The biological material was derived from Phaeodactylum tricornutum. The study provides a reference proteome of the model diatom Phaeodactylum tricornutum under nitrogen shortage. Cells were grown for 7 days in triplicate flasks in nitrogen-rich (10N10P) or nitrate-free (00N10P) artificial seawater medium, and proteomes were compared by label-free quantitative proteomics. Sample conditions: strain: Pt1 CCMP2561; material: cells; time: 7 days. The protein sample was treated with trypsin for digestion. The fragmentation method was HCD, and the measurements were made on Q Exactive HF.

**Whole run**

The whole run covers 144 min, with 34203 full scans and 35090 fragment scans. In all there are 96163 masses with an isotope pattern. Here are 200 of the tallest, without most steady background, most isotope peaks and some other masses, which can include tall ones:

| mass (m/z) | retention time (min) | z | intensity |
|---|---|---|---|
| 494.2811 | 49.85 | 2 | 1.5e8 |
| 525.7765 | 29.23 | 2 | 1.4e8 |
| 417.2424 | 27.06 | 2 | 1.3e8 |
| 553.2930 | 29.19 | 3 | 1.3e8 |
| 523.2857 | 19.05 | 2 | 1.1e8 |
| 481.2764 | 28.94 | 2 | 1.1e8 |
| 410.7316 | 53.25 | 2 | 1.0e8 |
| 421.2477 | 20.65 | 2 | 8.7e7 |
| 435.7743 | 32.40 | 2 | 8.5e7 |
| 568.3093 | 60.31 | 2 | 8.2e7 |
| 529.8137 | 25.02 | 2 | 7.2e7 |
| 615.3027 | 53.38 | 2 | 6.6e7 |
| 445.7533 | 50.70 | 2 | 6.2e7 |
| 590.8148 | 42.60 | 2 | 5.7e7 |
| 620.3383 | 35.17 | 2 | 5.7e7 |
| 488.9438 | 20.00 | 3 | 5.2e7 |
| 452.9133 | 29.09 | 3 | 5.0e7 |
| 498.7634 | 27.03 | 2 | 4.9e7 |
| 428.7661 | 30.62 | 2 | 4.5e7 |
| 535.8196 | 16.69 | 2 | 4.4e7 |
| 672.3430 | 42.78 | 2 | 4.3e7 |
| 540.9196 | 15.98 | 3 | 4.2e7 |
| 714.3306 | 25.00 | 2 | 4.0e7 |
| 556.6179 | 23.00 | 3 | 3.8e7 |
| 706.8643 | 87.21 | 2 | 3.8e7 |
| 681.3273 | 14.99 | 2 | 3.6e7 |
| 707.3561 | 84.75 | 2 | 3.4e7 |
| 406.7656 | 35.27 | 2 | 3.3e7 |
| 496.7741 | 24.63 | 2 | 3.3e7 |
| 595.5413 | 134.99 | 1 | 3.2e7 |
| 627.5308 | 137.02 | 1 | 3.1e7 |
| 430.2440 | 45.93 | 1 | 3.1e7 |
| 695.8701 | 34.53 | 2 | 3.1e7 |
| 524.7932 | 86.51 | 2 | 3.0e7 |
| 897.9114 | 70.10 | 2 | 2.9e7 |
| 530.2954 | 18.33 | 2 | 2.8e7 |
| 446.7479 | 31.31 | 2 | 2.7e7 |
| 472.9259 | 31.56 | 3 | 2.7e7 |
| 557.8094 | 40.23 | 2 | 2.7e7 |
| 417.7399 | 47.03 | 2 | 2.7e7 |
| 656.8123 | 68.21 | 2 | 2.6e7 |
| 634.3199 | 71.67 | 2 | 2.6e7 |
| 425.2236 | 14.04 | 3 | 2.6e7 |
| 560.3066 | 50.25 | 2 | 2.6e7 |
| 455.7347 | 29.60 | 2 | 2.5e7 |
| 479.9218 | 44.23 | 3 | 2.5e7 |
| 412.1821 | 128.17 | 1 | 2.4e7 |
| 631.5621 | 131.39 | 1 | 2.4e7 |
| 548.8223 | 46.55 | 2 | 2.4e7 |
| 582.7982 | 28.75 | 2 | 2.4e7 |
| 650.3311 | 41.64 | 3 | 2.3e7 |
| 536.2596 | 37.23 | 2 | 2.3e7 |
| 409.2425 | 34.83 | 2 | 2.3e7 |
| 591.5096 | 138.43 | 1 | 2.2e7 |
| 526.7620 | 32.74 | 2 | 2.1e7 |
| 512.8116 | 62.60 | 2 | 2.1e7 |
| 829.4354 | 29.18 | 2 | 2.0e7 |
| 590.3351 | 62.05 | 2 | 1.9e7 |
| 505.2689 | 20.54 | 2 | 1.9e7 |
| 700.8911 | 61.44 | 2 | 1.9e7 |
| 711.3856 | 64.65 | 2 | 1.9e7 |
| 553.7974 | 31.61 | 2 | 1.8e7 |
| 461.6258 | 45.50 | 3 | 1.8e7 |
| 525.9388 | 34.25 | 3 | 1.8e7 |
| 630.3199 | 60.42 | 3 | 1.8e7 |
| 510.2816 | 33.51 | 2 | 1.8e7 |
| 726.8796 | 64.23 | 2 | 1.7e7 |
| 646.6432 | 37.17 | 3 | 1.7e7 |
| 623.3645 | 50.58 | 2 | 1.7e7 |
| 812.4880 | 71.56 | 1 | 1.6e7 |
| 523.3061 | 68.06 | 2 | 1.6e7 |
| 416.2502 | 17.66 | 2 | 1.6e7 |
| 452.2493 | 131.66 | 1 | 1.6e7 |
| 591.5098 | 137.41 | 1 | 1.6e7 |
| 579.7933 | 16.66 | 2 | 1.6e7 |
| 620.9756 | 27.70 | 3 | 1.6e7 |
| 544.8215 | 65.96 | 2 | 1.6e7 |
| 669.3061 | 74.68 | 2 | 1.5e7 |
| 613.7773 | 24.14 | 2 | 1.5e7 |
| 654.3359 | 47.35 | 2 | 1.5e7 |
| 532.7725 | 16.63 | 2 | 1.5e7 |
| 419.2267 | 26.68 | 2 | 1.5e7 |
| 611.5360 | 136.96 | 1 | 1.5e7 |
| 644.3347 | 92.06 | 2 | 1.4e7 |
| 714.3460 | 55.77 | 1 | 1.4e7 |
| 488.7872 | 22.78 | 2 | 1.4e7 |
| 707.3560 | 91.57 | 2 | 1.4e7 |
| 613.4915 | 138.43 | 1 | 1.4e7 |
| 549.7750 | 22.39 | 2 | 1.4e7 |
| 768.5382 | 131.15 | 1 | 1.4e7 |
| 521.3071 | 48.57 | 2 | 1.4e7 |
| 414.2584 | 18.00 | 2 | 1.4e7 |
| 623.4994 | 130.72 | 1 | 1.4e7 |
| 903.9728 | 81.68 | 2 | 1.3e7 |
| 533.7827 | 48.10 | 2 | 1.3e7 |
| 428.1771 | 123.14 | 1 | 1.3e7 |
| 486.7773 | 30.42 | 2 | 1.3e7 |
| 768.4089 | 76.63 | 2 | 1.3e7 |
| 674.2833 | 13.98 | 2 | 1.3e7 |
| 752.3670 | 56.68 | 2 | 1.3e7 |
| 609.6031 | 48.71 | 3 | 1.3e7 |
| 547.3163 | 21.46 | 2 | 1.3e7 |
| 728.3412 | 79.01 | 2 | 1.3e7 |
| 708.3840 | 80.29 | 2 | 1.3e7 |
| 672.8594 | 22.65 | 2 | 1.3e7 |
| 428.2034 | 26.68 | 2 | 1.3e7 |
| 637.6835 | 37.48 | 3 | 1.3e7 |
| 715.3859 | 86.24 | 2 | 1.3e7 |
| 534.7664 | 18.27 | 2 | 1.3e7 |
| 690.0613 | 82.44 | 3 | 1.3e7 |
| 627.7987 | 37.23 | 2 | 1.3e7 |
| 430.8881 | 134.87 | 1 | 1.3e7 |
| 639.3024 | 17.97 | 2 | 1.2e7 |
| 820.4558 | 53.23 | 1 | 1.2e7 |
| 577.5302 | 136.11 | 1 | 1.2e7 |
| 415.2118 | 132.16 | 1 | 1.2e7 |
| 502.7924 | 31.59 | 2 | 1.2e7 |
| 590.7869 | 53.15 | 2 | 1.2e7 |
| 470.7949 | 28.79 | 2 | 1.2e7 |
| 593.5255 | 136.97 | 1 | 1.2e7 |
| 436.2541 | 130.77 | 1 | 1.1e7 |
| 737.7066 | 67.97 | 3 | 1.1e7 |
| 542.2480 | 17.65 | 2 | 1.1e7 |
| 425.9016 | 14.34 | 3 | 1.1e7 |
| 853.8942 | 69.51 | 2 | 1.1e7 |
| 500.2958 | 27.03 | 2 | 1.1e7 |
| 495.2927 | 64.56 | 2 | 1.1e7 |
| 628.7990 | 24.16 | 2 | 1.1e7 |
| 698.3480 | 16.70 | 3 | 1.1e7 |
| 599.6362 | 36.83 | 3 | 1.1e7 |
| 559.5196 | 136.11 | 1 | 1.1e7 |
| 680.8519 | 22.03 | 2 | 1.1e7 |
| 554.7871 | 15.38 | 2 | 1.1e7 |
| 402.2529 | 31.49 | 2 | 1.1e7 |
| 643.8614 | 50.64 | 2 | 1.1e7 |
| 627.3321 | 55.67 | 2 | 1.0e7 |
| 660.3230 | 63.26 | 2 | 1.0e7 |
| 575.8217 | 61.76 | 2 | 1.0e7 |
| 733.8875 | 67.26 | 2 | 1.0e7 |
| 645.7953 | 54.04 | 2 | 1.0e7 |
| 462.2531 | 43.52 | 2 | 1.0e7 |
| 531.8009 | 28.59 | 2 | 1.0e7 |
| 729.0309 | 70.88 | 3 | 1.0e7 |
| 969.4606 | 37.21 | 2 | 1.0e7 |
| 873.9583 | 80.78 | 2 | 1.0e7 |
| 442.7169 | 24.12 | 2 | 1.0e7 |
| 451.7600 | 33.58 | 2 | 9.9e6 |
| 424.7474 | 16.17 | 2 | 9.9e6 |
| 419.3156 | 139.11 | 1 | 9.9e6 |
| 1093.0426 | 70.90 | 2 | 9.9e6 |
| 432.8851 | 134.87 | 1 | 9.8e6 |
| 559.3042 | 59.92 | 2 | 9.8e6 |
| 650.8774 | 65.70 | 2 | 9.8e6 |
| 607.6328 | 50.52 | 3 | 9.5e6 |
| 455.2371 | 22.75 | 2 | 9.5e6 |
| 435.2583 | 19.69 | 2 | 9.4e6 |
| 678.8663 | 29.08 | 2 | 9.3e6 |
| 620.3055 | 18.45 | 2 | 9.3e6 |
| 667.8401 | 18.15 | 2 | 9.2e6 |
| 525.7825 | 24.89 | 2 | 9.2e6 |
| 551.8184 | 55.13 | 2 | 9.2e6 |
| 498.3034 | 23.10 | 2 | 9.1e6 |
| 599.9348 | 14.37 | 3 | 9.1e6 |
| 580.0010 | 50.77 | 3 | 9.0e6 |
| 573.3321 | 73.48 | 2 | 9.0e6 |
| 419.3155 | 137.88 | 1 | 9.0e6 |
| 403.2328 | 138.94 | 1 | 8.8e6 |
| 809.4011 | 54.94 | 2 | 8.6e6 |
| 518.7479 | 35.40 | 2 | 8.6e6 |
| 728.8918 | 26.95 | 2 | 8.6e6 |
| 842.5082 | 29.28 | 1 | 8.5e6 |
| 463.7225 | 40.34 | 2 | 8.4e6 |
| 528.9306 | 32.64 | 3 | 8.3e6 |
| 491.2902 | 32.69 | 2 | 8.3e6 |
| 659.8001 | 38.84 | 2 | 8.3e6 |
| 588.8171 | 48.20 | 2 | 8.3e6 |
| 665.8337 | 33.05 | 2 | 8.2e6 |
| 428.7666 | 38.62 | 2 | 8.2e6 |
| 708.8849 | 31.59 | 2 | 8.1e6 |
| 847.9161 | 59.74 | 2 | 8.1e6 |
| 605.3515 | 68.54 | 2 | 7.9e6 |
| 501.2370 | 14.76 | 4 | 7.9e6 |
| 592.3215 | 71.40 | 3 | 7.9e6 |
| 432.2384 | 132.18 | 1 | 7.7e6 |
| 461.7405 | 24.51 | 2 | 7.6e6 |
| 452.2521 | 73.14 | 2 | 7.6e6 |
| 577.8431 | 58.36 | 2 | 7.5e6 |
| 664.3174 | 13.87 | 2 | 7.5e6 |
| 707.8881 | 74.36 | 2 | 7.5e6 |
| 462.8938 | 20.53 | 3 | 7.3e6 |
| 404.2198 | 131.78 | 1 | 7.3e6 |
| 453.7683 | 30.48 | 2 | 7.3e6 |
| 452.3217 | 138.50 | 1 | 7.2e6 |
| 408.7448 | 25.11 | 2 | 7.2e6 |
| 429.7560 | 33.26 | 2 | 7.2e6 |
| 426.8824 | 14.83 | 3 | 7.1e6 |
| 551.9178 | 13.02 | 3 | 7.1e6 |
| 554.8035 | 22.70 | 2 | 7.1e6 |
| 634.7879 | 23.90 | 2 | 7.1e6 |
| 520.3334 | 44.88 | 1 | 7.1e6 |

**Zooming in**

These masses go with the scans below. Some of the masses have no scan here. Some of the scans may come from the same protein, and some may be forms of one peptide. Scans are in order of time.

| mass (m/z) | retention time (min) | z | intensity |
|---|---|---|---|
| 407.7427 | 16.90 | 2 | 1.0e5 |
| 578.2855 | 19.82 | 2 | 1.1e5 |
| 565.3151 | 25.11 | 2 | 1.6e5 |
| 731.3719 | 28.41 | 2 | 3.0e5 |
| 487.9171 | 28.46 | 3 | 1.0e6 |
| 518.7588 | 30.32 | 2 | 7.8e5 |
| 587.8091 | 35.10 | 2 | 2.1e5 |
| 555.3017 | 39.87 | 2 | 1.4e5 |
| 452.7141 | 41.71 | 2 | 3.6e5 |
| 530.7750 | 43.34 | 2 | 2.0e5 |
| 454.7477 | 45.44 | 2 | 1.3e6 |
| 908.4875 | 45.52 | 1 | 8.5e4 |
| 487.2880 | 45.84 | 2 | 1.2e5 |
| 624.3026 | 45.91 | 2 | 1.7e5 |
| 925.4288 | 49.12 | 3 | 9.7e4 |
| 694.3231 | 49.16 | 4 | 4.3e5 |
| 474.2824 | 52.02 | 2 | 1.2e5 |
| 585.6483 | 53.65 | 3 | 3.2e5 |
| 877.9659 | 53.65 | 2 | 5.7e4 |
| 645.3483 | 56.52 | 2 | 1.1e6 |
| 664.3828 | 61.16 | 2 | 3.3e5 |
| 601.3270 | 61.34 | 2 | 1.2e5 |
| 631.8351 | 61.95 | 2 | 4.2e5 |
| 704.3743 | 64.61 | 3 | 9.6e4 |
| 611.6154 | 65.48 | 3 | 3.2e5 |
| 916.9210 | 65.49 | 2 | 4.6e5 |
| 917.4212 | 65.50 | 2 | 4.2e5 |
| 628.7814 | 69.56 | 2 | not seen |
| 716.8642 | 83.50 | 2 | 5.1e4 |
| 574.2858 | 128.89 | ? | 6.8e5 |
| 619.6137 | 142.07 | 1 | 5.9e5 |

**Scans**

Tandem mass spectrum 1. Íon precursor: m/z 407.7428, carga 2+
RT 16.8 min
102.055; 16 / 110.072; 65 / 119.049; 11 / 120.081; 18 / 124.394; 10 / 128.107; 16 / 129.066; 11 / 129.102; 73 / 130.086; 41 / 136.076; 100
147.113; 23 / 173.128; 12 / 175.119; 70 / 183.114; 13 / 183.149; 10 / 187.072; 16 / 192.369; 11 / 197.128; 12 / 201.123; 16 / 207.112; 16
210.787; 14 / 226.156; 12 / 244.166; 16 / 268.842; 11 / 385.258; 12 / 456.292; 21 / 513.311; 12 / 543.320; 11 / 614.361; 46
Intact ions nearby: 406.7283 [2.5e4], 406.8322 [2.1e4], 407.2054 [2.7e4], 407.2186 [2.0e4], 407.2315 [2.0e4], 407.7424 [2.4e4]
Candidates, best first: {"TVATAVPR": 0.65, "VTASPLAR": 0.15}
The evidence is split between these peptides.
Protein: Delta(14)-sterol reductase ERG24 (PTTT1_LOCUS21086, A0A8J9T2J9), if the peptide is right
Marked peaks (top candidate): 173.128 (a2), 175.119 (y1), 183.114 (b2-H2O), 201.123 (b2), 244.166 (a3), 543.320 (b6), 614.361 (y6)

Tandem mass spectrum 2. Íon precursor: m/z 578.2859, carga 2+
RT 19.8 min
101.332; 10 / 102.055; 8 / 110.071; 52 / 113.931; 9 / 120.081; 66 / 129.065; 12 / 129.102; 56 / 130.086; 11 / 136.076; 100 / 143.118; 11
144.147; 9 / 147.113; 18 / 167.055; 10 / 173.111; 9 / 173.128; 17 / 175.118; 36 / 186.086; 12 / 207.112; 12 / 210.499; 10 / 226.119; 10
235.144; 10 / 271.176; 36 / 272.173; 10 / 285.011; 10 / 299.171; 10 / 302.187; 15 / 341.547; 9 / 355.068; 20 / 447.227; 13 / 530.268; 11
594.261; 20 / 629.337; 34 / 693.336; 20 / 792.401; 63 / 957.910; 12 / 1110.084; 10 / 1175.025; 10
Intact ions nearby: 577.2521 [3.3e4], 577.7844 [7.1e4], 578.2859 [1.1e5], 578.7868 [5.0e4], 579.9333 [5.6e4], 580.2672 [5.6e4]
Candidates, best first: {"AGGLYVM(+15.99)GTNR picked at isotope +1": 0.99}
Protein: Protein translocase subunit SecA (secA, B7FNY2)
Marked peaks: 129.065 (b2), 136.076 (imm(Y)), 175.118 (y1), 186.086 (b3), 271.176 (a4), 299.171 (b4), 447.227 (y4), 530.268 (y5-CH4SO), 594.261 (y5), 629.337 (y6-CH4SO), 693.336 (y6), 792.401 (y7-CH4SO)

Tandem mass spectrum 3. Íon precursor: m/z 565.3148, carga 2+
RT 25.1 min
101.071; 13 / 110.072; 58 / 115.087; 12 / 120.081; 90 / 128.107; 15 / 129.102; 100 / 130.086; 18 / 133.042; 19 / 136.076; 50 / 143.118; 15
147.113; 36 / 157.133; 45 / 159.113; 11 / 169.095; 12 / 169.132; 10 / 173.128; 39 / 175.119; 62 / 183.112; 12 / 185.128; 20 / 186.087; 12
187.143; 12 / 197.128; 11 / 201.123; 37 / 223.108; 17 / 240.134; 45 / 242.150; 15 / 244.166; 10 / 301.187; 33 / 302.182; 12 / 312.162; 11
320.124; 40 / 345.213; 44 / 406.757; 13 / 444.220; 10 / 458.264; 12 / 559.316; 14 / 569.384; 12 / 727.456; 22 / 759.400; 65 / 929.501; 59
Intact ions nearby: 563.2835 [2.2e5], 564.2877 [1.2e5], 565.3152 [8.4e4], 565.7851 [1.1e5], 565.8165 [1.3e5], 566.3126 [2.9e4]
Candidates, best first: {"VTGLAETSPVR": 0.99}
Protein: proline--tRNA ligase (PHATRDRAFT_43097, B7FQL7)
Marked peaks: 173.128 (a2), 175.119 (y1), 183.112 (b2-H2O), 201.123 (b2), 240.134 (b3-H2O), 242.150 (GLA internal), 458.264 (y4), 559.316 (y5), 759.400 (b8), 929.501 (y9)

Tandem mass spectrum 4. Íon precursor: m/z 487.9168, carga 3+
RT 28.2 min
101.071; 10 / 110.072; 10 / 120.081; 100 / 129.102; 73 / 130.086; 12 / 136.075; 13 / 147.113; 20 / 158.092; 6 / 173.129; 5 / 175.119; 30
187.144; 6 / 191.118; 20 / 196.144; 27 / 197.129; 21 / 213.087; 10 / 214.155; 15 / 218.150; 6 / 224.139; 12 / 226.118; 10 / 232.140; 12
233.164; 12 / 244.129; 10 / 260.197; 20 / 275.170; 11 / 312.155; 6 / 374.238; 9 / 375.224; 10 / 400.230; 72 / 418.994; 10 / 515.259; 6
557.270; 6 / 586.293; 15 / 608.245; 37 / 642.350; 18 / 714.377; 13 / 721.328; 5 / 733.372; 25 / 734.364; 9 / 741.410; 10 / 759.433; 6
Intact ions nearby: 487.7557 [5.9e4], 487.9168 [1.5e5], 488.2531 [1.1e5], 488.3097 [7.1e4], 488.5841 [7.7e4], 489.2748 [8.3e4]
Candidates, best first: {"KLTSPDVLSC(+57.02)EGR": 0.90}
Protein: Prolyl endopeptidase (PHATRDRAFT_24161, B7GEE0)
Marked peaks: 158.092 (y1-NH3), 175.119 (y1), 232.140 (y2), 608.245 (y5), 642.350 (b6), 721.328 (y6), 741.410 (b7)

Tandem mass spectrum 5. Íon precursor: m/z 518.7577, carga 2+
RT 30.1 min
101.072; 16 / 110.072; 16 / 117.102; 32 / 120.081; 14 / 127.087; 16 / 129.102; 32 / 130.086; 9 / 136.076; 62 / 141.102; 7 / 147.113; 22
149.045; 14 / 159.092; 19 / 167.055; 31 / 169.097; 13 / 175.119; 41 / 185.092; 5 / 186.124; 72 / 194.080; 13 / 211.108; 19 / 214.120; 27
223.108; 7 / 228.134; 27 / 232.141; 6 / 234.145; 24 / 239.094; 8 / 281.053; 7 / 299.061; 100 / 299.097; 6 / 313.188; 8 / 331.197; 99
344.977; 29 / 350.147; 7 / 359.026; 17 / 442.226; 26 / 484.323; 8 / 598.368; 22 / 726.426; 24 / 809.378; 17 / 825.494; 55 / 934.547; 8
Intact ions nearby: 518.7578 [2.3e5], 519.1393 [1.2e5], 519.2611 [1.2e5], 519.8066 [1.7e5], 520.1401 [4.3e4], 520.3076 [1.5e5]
Candidates, best first: {"VQYWEPSK": 0.98}
Protein: Prolyl endopeptidase (PHATRDRAFT_24161, B7GEE0)
Marked peaks: 101.072 (imm(Q)), 129.102 (y1-H2O), 130.086 (y1-NH3), 136.076 (imm(Y)), 147.113 (y1), 159.092 (imm(W)), 211.108 (b2-NH3), 228.134 (b2), 234.145 (y2), 313.188 (y3-H2O), 331.197 (y3), 442.226 (y4-H2O), 809.378 (y6)

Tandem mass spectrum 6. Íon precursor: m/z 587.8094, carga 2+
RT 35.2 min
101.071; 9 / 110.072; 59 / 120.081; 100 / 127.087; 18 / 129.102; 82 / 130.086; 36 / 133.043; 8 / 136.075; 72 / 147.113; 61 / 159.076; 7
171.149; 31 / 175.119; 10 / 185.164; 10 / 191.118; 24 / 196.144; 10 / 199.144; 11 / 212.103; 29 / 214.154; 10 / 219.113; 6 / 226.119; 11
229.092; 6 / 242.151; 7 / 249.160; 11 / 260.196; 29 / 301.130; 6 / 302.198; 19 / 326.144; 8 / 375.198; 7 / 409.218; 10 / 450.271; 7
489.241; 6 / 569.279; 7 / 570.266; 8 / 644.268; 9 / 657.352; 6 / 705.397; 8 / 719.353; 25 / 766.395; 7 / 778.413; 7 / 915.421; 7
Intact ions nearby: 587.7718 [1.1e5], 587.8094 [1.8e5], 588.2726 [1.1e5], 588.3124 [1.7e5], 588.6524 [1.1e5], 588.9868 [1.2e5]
Candidates, best first: {"TGIHYEVDLK": 0.90}
Protein: Protein translocase subunit SecA (secA, B7FNY2)
Marked peaks: 110.072 (imm(H)), 129.102 (y1-H2O), 130.086 (y1-NH3), 136.075 (imm(Y)), 147.113 (y1), 159.076 (b2), 260.196 (y2), 409.218 (b4), 766.395 (y6), 915.421 (b8)

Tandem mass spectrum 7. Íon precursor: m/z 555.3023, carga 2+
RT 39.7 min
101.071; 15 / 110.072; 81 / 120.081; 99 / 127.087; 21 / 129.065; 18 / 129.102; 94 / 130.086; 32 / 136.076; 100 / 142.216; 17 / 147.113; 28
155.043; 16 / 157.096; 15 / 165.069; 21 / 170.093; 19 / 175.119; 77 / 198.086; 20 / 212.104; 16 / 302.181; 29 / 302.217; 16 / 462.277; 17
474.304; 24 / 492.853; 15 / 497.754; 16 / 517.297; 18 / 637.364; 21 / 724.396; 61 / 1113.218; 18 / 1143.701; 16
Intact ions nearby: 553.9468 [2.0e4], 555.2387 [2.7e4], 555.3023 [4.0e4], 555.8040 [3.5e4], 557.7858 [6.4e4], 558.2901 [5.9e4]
Candidates, best first: {"QSGLSYSIVR": 0.90}
Protein: NAD(P)-binding domain-containing protein (PHATR_46720, B5Y3K5)
Marked peaks: 101.071 (a1), 136.076 (imm(Y)), 175.119 (y1), 198.086 (b2-H2O), 474.304 (y4), 637.364 (y5), 724.396 (y6)

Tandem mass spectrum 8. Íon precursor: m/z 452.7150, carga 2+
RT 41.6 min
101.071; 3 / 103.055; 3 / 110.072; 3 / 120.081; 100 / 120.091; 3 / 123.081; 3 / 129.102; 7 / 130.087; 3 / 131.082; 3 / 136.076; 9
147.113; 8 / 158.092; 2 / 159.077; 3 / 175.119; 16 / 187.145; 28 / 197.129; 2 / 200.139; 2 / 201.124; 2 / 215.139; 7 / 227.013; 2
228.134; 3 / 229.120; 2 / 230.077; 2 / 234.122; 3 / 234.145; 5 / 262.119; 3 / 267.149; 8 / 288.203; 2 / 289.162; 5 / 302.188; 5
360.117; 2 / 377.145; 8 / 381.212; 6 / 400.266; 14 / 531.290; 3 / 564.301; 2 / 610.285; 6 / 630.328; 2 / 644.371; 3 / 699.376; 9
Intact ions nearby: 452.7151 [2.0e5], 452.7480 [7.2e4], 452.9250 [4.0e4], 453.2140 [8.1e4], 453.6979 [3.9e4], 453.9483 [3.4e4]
Candidates, best first: {"FFNDFSK": 0.75}
Protein: Cytochrome c peroxidase, mitochondrial (PTTT1_LOCUS30244, A0A8J9S9V9), if the peptide is right
Marked peaks: 120.081 (imm(F)), 129.102 (y1-H2O), 130.087 (y1-NH3), 147.113 (y1), 230.077 (ND internal), 234.122 (FN-CO internal), 234.145 (y2), 262.119 (FN internal), 267.149 (a2), 377.145 (FND internal), 381.212 (y3), 610.285 (y5)

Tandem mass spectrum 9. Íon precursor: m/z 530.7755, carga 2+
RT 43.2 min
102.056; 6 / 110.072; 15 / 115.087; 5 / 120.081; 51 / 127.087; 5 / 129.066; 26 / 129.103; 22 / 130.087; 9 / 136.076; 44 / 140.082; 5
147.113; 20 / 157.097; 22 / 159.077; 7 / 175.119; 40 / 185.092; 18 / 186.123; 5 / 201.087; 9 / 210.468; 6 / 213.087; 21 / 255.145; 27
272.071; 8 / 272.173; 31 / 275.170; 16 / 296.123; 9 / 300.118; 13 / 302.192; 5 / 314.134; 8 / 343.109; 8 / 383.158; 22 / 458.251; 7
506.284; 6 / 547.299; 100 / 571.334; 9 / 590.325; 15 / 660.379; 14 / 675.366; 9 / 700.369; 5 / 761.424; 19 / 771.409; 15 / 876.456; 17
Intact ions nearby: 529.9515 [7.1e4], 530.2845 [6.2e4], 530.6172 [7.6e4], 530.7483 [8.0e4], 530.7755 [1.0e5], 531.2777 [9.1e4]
Candidates, best first: {"SPDTLPFAGR": 0.99}
Protein: Succinate-semialdehyde dehydrogenase, mitochondrial (PTTT1_LOCUS54168, A0A8J9SK76)
Marked peaks: 120.081 (imm(F)), 129.066 (AG internal), 157.097 (a2), 175.119 (y1), 185.092 (b2), 213.087 (PD internal), 296.123 (PDT-H2O internal), 300.118 (b3), 314.134 (PDT internal), 383.158 (b4-H2O), 547.299 (y5), 660.379 (y6), 761.424 (y7), 876.456 (y8)

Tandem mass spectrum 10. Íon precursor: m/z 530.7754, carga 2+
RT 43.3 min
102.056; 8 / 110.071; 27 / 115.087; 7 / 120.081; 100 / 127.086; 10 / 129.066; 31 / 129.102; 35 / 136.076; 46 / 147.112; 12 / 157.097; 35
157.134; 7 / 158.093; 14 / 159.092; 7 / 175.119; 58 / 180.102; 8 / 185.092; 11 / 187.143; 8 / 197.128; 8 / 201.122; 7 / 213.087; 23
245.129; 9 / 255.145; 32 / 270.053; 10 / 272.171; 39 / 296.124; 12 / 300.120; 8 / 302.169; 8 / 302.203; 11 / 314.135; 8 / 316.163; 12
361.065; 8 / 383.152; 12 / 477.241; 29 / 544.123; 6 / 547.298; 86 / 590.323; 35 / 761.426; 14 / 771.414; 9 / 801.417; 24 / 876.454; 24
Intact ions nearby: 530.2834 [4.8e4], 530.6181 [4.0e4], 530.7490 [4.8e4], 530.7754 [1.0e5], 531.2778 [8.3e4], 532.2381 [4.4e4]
Same precursor as scan 9 and at about the same time. Shared peaks include scan 9's b2, b3, y1, y5, y7 and y8.
Candidates, best first: {"SPDTLPFAGR": 0.90}
Protein: Succinate-semialdehyde dehydrogenase, mitochondrial (PTTT1_LOCUS54168, A0A8J9SK76)
Marked peaks: 120.081 (imm(F)), 129.066 (AG internal), 157.097 (a2), 158.093 (y1-NH3), 175.119 (y1), 185.092 (b2), 213.087 (PD internal), 245.129 (PF internal), 296.124 (PDT-H2O internal), 300.120 (b3), 314.135 (PDT internal), 316.163 (PFA internal), 383.152 (b4-H2O), 547.298 (y5), 761.426 (y7), 876.454 (y8)

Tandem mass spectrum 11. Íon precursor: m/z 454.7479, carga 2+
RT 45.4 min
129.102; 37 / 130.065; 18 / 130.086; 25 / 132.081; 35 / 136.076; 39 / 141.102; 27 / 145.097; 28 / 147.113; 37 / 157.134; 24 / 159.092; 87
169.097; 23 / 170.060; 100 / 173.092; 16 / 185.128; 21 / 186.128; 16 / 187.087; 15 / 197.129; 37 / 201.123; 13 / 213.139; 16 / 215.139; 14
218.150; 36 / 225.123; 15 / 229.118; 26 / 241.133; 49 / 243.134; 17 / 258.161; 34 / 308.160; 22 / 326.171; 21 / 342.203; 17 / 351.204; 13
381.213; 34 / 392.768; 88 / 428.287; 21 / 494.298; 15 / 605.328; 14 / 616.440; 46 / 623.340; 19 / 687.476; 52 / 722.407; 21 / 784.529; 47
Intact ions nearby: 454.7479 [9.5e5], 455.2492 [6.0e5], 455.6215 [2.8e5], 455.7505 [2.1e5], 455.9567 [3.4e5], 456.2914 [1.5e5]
Candidates, best first: {"WVELYAK": 0.99}
Protein: Cytochrome c peroxidase, mitochondrial (PTTT1_LOCUS30244, A0A8J9S9V9)
Marked peaks: 129.102 (y1-H2O), 130.086 (y1-NH3), 136.076 (imm(Y)), 147.113 (y1), 159.092 (imm(W)), 201.123 (y2-NH3), 218.150 (y2), 258.161 (a2), 342.203 (VEL internal), 381.213 (y3), 494.298 (y4), 605.328 (y5-H2O), 623.340 (y5), 722.407 (y6)

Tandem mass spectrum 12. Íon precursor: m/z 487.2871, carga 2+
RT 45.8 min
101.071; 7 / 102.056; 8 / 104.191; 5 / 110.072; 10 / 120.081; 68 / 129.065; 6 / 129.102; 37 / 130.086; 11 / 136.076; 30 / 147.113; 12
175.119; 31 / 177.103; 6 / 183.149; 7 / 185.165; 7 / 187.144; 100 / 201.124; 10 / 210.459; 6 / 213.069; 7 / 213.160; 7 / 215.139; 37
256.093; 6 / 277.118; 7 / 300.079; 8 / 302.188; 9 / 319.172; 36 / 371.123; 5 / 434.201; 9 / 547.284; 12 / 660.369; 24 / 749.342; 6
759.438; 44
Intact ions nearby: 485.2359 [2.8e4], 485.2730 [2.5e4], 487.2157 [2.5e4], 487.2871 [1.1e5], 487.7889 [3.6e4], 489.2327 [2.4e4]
Candidates, best first: {"TIVLLDGSR": 0.99}
Protein: SAP domain-containing protein (PTTT1_LOCUS41277, A0A8J9TCB5)
Marked peaks: 175.119 (y1), 185.165 (IV-CO internal), 187.144 (a2), 213.160 (IV internal), 215.139 (b2), 319.172 (y3), 434.201 (y4), 547.284 (y5), 660.369 (y6), 759.438 (y7)

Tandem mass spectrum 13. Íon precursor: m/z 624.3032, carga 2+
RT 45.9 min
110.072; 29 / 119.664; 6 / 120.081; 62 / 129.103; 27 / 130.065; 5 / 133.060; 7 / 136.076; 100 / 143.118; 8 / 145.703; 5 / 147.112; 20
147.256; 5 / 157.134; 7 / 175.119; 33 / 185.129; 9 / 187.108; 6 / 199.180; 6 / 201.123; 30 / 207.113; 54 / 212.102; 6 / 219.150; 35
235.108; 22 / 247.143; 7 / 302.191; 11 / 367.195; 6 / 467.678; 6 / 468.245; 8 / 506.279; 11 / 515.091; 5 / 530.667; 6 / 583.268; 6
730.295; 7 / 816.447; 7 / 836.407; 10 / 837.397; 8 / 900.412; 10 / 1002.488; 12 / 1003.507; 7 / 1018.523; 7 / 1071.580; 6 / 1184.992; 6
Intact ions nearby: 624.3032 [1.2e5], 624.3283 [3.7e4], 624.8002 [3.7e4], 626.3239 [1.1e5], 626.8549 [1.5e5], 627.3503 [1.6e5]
Candidates, best first: {"YALGLM(+15.99)DTYGK": 0.99}
Protein: Uncharacterized protein (Sar1a, B7FXX2)
Marked peaks: 129.103 (y1-H2O), 136.076 (imm(Y)), 147.112 (y1), 187.108 (y2-NH3), 207.113 (a2), 235.108 (b2), 367.195 (y3), 468.245 (y4), 583.268 (y5), 730.295 (y6), 836.407 (y8-CH4SO), 900.412 (y8)

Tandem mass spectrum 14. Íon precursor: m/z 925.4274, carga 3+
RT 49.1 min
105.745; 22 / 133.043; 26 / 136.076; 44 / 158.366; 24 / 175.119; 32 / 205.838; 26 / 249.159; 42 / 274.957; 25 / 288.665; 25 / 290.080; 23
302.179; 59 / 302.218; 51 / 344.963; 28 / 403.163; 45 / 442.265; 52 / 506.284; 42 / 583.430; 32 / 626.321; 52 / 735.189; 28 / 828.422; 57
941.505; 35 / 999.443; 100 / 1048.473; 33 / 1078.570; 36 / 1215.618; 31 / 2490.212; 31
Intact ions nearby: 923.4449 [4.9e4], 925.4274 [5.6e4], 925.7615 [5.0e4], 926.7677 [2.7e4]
Candidates, best first: {"IYC(+57.02)ELVGYGASC(+57.02)DAHHITTPAPEGR": 0.90}
Protein: Nodulation protein E (KASII, A0A1P8BJW1)
Marked peaks: 133.043 (imm(C(cam))), 136.076 (imm(Y)), 175.119 (y1), 249.159 (a2), 403.163 (C(+57.02)EL internal), 626.321 (y6), 828.422 (y8), 941.505 (y9), 1048.473 (y20^2+), 1078.570 (y10), 1215.618 (y11)

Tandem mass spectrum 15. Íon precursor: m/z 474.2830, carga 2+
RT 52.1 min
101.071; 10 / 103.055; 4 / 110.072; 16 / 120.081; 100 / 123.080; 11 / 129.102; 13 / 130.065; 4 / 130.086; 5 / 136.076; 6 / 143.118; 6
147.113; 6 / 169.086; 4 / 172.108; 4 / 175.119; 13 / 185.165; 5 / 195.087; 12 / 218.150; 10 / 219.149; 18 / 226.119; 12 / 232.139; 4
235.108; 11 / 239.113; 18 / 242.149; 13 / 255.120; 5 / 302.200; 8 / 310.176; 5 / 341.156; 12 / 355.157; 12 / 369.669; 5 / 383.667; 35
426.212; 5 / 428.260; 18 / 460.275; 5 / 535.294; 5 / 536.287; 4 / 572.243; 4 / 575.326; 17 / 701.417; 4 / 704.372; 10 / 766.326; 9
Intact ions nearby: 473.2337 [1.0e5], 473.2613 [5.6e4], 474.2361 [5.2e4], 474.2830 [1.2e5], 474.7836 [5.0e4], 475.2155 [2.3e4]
Candidates, best first: {"VFLQLEAK": 0.98}
Protein: Succinate-semialdehyde dehydrogenase, mitochondrial (PTTT1_LOCUS54168, A0A8J9SK76)
Marked peaks: 101.071 (imm(Q)), 120.081 (imm(F)), 129.102 (y1-H2O), 130.086 (y1-NH3), 147.113 (y1), 218.150 (y2), 219.149 (a2), 460.275 (y4), 701.417 (y6)

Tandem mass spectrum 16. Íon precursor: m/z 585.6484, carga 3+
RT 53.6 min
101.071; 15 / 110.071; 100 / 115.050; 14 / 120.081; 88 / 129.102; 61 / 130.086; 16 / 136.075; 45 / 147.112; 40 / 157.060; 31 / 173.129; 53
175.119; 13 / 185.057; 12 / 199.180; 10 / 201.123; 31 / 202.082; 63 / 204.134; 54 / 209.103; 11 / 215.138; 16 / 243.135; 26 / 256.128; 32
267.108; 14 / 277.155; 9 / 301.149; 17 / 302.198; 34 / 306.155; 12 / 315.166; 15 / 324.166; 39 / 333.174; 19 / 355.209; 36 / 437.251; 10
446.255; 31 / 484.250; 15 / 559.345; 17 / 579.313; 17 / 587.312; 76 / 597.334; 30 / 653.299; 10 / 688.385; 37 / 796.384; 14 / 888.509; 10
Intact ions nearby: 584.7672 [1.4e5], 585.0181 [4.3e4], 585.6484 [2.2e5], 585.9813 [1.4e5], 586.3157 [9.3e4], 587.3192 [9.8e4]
Candidates, best first: {"VSHISTGGGASLELLEGK": 0.99}
Protein: Phosphoglycerate kinase (PGK, B7G938)
Marked peaks: 110.071 (imm(H)), 129.102 (y1-H2O), 130.086 (y1-NH3), 147.112 (y1), 204.134 (y2), 306.155 (b3-H2O), 315.166 (y3-H2O), 324.166 (b3), 333.174 (y3), 437.251 (b4), 446.255 (y4), 559.345 (y5), 688.385 (y6), 796.384 (b9), 888.509 (y8)

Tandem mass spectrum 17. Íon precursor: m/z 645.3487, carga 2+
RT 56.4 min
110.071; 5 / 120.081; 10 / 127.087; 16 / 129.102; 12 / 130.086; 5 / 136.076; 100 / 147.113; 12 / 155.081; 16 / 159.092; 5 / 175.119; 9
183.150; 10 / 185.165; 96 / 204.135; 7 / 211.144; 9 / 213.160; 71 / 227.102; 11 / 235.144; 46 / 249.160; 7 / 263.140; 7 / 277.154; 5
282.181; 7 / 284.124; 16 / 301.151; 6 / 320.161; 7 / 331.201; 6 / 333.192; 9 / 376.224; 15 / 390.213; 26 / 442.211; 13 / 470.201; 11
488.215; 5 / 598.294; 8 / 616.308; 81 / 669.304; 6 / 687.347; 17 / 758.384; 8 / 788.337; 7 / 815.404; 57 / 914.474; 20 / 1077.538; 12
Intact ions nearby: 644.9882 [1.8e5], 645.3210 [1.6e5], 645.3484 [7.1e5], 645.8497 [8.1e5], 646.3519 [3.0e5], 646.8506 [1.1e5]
Candidates, best first: {"VIYVGAAPEGWK": 0.99}
Protein: Prolyl endopeptidase (PHATRDRAFT_24161, B7GEE0)
Marked peaks: 129.102 (y1-H2O), 130.086 (y1-NH3), 136.076 (imm(Y)), 147.113 (y1), 159.092 (imm(W)), 185.165 (a2), 213.160 (b2), 227.102 (PE internal), 235.144 (YV-CO internal), 249.160 (IY-CO internal), 263.140 (YV internal), 277.154 (IY internal), 284.124 (PEG internal), 320.161 (YVG internal), 333.192 (y2), 376.224 (b3), 390.213 (y3), 470.201 (PEGW internal), 598.294 (y5-H2O), 616.308 (y5), 687.347 (y6), 758.384 (y7), 815.404 (y8), 914.474 (y9), 1077.538 (y10)

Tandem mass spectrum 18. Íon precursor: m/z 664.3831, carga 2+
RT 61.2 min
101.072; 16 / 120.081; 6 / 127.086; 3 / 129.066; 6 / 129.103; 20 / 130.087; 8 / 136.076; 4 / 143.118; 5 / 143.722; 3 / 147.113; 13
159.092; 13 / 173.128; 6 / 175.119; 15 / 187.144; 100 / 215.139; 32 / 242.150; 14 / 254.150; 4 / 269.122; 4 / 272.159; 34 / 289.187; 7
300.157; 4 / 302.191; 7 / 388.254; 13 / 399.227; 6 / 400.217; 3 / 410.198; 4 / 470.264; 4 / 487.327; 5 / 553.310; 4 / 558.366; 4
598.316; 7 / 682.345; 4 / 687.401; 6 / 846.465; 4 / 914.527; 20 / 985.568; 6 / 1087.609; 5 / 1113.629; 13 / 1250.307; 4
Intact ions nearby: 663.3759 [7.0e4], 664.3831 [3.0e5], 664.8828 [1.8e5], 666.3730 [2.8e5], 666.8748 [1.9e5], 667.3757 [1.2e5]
Candidates, best first: {"TLGAAGGLEAVVAAK": 0.99}
Protein: Nodulation protein E (KASII, A0A1P8BJW1)
Marked peaks: 101.072 (GA-CO internal), 129.066 (GA internal), 129.103 (y1-H2O), 130.087 (y1-NH3), 147.113 (y1), 187.144 (a2), 215.139 (b2), 242.150 (LGA internal), 254.150 (b3-H2O), 272.159 (b3), 289.187 (y3), 300.157 (GLE internal), 388.254 (y4), 399.227 (EAVV internal), 487.327 (y5), 558.366 (y6), 687.401 (y7), 914.527 (y10), 985.568 (y11), 1113.629 (y13)

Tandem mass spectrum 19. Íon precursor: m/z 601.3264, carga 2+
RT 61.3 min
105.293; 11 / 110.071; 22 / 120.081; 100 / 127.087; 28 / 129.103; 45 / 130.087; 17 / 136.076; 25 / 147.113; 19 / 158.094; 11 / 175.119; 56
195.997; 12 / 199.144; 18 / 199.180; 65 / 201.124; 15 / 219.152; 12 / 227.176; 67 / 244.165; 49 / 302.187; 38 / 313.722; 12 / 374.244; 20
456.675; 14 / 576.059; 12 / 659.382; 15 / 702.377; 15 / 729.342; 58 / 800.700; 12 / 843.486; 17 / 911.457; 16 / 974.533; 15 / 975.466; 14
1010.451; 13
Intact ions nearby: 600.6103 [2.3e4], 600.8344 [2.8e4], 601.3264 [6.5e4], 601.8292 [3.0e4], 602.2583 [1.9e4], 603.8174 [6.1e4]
Candidates, best first: {"LLFVPSDDAPK": 0.99}
Protein: Succinate-semialdehyde dehydrogenase, mitochondrial (PTTT1_LOCUS54168, A0A8J9SK76)
Marked peaks: 120.081 (imm(F)), 129.103 (y1-H2O), 130.087 (y1-NH3), 147.113 (y1), 199.180 (a2), 227.176 (b2), 244.165 (y2), 374.244 (b3), 729.342 (y7)

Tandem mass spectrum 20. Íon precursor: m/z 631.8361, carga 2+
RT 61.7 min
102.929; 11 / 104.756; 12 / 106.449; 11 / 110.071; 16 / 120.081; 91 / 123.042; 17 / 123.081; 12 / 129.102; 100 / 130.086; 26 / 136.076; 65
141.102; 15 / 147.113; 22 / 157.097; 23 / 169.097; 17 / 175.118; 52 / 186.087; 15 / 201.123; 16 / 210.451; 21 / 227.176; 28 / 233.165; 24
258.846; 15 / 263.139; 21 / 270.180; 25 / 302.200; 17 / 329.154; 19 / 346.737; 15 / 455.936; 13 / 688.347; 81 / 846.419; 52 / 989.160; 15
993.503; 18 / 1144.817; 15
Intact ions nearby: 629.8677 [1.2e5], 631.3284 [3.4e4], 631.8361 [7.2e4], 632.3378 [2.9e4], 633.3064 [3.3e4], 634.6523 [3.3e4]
Candidates, best first: {"GVLFSAPEDSLK": 0.90}
Protein: Protein translocase subunit SecA (secA, B7FNY2)
Marked peaks: 120.081 (imm(F)), 129.102 (a2), 130.086 (y1-NH3), 141.102 (AP-CO internal), 147.113 (y1), 157.097 (b2), 169.097 (AP internal), 201.123 (SL internal), 270.180 (b3), 688.347 (y6), 846.419 (y8), 993.503 (y9)

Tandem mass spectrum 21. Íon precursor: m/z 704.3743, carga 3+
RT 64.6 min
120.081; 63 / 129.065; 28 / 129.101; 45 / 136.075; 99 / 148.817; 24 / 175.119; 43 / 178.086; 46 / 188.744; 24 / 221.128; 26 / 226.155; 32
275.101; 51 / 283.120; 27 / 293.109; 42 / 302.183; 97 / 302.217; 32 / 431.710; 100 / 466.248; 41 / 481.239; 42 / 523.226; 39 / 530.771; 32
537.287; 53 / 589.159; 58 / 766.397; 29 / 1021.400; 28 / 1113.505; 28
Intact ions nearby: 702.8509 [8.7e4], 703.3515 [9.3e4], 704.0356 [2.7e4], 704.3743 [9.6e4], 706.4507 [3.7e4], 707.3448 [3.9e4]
Candidates, best first: unidentified

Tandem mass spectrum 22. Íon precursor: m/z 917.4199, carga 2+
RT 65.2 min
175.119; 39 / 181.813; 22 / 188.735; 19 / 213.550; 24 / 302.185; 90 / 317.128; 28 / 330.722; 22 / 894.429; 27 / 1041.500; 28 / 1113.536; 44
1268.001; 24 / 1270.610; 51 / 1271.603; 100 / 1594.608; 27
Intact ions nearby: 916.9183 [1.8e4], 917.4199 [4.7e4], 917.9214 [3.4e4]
Candidates, best first: {"VGC(+57.02)M(+15.99)VGTAFGGVETFER picked at isotope +1": 0.90}
Protein: Nodulation protein E (KASII, A0A1P8BJW1)
Marked peaks: 175.119 (y1), 317.128 (b3), 894.429 (y8), 1041.500 (y9), 1270.610 (y12), 1271.603 (y12 isotope)

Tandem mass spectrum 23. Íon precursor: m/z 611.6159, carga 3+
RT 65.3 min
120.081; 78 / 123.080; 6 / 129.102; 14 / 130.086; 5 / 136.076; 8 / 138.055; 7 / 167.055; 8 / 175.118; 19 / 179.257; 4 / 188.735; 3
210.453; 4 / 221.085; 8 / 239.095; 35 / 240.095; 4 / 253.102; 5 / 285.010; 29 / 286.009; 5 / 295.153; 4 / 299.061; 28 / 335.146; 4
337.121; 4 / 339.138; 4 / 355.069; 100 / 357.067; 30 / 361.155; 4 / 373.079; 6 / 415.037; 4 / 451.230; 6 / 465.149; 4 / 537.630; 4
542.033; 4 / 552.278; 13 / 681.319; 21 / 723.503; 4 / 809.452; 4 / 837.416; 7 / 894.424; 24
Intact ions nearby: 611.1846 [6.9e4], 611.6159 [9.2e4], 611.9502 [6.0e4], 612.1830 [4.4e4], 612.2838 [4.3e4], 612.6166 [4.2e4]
Candidates, best first: {"VGC(+57.02)M(+15.99)VGTAFGGVETFER": 0.90}
Protein: Nodulation protein E (KASII, A0A1P8BJW1)
Marked peaks: 120.081 (imm(F)), 129.102 (a2), 175.118 (y1), 451.230 (y3), 552.278 (y4), 681.319 (y5), 837.416 (y7), 894.424 (y8)

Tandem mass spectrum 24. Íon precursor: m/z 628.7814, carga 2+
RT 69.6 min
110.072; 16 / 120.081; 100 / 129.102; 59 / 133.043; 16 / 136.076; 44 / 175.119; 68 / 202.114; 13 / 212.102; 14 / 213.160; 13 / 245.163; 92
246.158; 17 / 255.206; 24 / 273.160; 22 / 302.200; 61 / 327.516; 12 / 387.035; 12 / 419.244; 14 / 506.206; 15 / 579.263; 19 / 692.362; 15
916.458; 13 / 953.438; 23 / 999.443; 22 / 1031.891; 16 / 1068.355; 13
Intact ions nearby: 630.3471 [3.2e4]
Candidates, best first: {"QEFC(+57.02)LC(+57.02)PFR": 0.99}
Protein: Uncharacterized protein (PHATRDRAFT_45403, B7FXK5)
Marked peaks: 120.081 (imm(F)), 133.043 (imm(C(cam))), 175.119 (y1), 419.244 (y3), 579.263 (y4), 692.362 (y5), 999.443 (y7)

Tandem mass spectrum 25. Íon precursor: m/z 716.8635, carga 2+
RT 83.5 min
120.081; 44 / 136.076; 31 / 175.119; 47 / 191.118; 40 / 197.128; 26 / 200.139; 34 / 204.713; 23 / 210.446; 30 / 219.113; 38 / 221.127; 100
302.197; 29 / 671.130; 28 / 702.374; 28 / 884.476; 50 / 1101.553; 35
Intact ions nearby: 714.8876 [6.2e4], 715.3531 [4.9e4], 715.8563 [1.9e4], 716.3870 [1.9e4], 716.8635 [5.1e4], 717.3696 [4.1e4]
Candidates, best first: {"AFLGC(+57.02)PALADLER": 0.85}
Protein: DRTGG domain-containing protein (PTTT1_LOCUS42337, A0A8J9X8F0)
Marked peaks: 120.081 (imm(F)), 175.119 (y1), 191.118 (a2), 219.113 (b2), 884.476 (y8), 1101.553 (y10)

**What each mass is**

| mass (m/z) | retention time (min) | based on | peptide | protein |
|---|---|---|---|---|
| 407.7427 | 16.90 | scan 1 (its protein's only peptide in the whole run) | TVATAVPR (uncertain) | Delta(14)-sterol reductase ERG24 (A0A8J9T2J9), if the peptide is right (rests on one peptide) |
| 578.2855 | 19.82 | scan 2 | AGGLYVM(+15.99)GTNR picked at isotope +1 | secA |
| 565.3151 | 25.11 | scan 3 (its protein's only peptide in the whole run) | VTGLAETSPVR | proline--tRNA ligase (B7FQL7) (rests on one peptide) |
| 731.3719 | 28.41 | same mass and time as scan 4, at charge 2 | KLTSPDVLSC(+57.02)EGR | Prolyl endopeptidase (B7GEE0) |
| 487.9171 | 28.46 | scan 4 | KLTSPDVLSC(+57.02)EGR | Prolyl endopeptidase (B7GEE0) |
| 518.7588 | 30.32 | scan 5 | VQYWEPSK | Prolyl endopeptidase (B7GEE0) |
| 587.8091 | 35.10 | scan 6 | TGIHYEVDLK | secA |
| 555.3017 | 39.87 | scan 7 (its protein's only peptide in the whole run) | QSGLSYSIVR | NAD(P)-binding domain-containing protein (B5Y3K5) (rests on one peptide) |
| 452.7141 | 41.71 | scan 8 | FFNDFSK (uncertain) | Cytochrome c peroxidase, mitochondrial (A0A8J9S9V9), if the peptide is right |
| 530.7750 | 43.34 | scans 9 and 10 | SPDTLPFAGR | Succinate-semialdehyde dehydrogenase, mitochondrial (A0A8J9SK76) |
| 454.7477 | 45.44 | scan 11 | WVELYAK | Cytochrome c peroxidase, mitochondrial (A0A8J9S9V9) |
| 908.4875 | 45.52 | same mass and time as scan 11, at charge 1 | WVELYAK | Cytochrome c peroxidase, mitochondrial (A0A8J9S9V9) |
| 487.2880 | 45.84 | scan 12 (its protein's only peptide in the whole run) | TIVLLDGSR | SAP domain-containing protein (A0A8J9TCB5) (rests on one peptide) |
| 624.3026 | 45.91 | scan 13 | YALGLM(+15.99)DTYGK | Sar1a |
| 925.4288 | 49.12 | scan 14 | IYC(+57.02)ELVGYGASC(+57.02)DAHHITTPAPEGR | KASII |
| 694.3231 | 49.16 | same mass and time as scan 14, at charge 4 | IYC(+57.02)ELVGYGASC(+57.02)DAHHITTPAPEGR | KASII |
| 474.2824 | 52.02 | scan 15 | VFLQLEAK | Succinate-semialdehyde dehydrogenase, mitochondrial (A0A8J9SK76) |
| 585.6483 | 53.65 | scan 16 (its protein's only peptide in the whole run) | VSHISTGGGASLELLEGK | PGK (rests on one peptide) |
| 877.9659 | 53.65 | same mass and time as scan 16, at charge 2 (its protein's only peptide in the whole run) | VSHISTGGGASLELLEGK | PGK (rests on one peptide) |
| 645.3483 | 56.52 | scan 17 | VIYVGAAPEGWK | Prolyl endopeptidase (B7GEE0) |
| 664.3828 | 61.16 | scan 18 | TLGAAGGLEAVVAAK | KASII |
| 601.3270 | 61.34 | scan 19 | LLFVPSDDAPK | Succinate-semialdehyde dehydrogenase, mitochondrial (A0A8J9SK76) |
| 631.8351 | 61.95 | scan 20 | GVLFSAPEDSLK | secA |
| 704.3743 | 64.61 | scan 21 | unlabelled | - |
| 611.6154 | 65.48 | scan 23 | VGC(+57.02)M(+15.99)VGTAFGGVETFER | KASII |
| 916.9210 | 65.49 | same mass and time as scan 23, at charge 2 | VGC(+57.02)M(+15.99)VGTAFGGVETFER | KASII |
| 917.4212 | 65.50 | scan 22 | VGC(+57.02)M(+15.99)VGTAFGGVETFER picked at isotope +1 | KASII |
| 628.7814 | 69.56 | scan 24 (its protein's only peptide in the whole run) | QEFC(+57.02)LC(+57.02)PFR | Uncharacterized protein (B7FXK5) (rests on one peptide) |
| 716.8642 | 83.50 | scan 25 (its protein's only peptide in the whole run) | AFLGC(+57.02)PALADLER | DRTGG domain-containing protein (A0A8J9X8F0) (rests on one peptide) |
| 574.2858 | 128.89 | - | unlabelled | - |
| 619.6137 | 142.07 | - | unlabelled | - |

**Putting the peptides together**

- Scans 2, 6 and 20: 3 peptides of Protein translocase subunit SecA (secA, B7FNY2). These scans cover residues 257-266, 638-648 and 752-763 of its 935 residues.
- Scans 4, 5 and 17: 3 peptides of Prolyl endopeptidase (PHATRDRAFT_24161, B7GEE0). These scans cover residues 87-98, 657-669 and 758-765 of its 812 residues.
- Scans 9, 10, 15 and 19: 3 peptides of Succinate-semialdehyde dehydrogenase, mitochondrial (PTTT1_LOCUS54168, A0A8J9SK76). These scans cover residues 306-313, 355-365 and 517-526 of its 588 residues.
- Scans 14, 18, 22 and 23: 3 peptides of Nodulation protein E (KASII, A0A1P8BJW1). These scans cover residues 169-185, 324-348 and 416-430 of its 488 residues.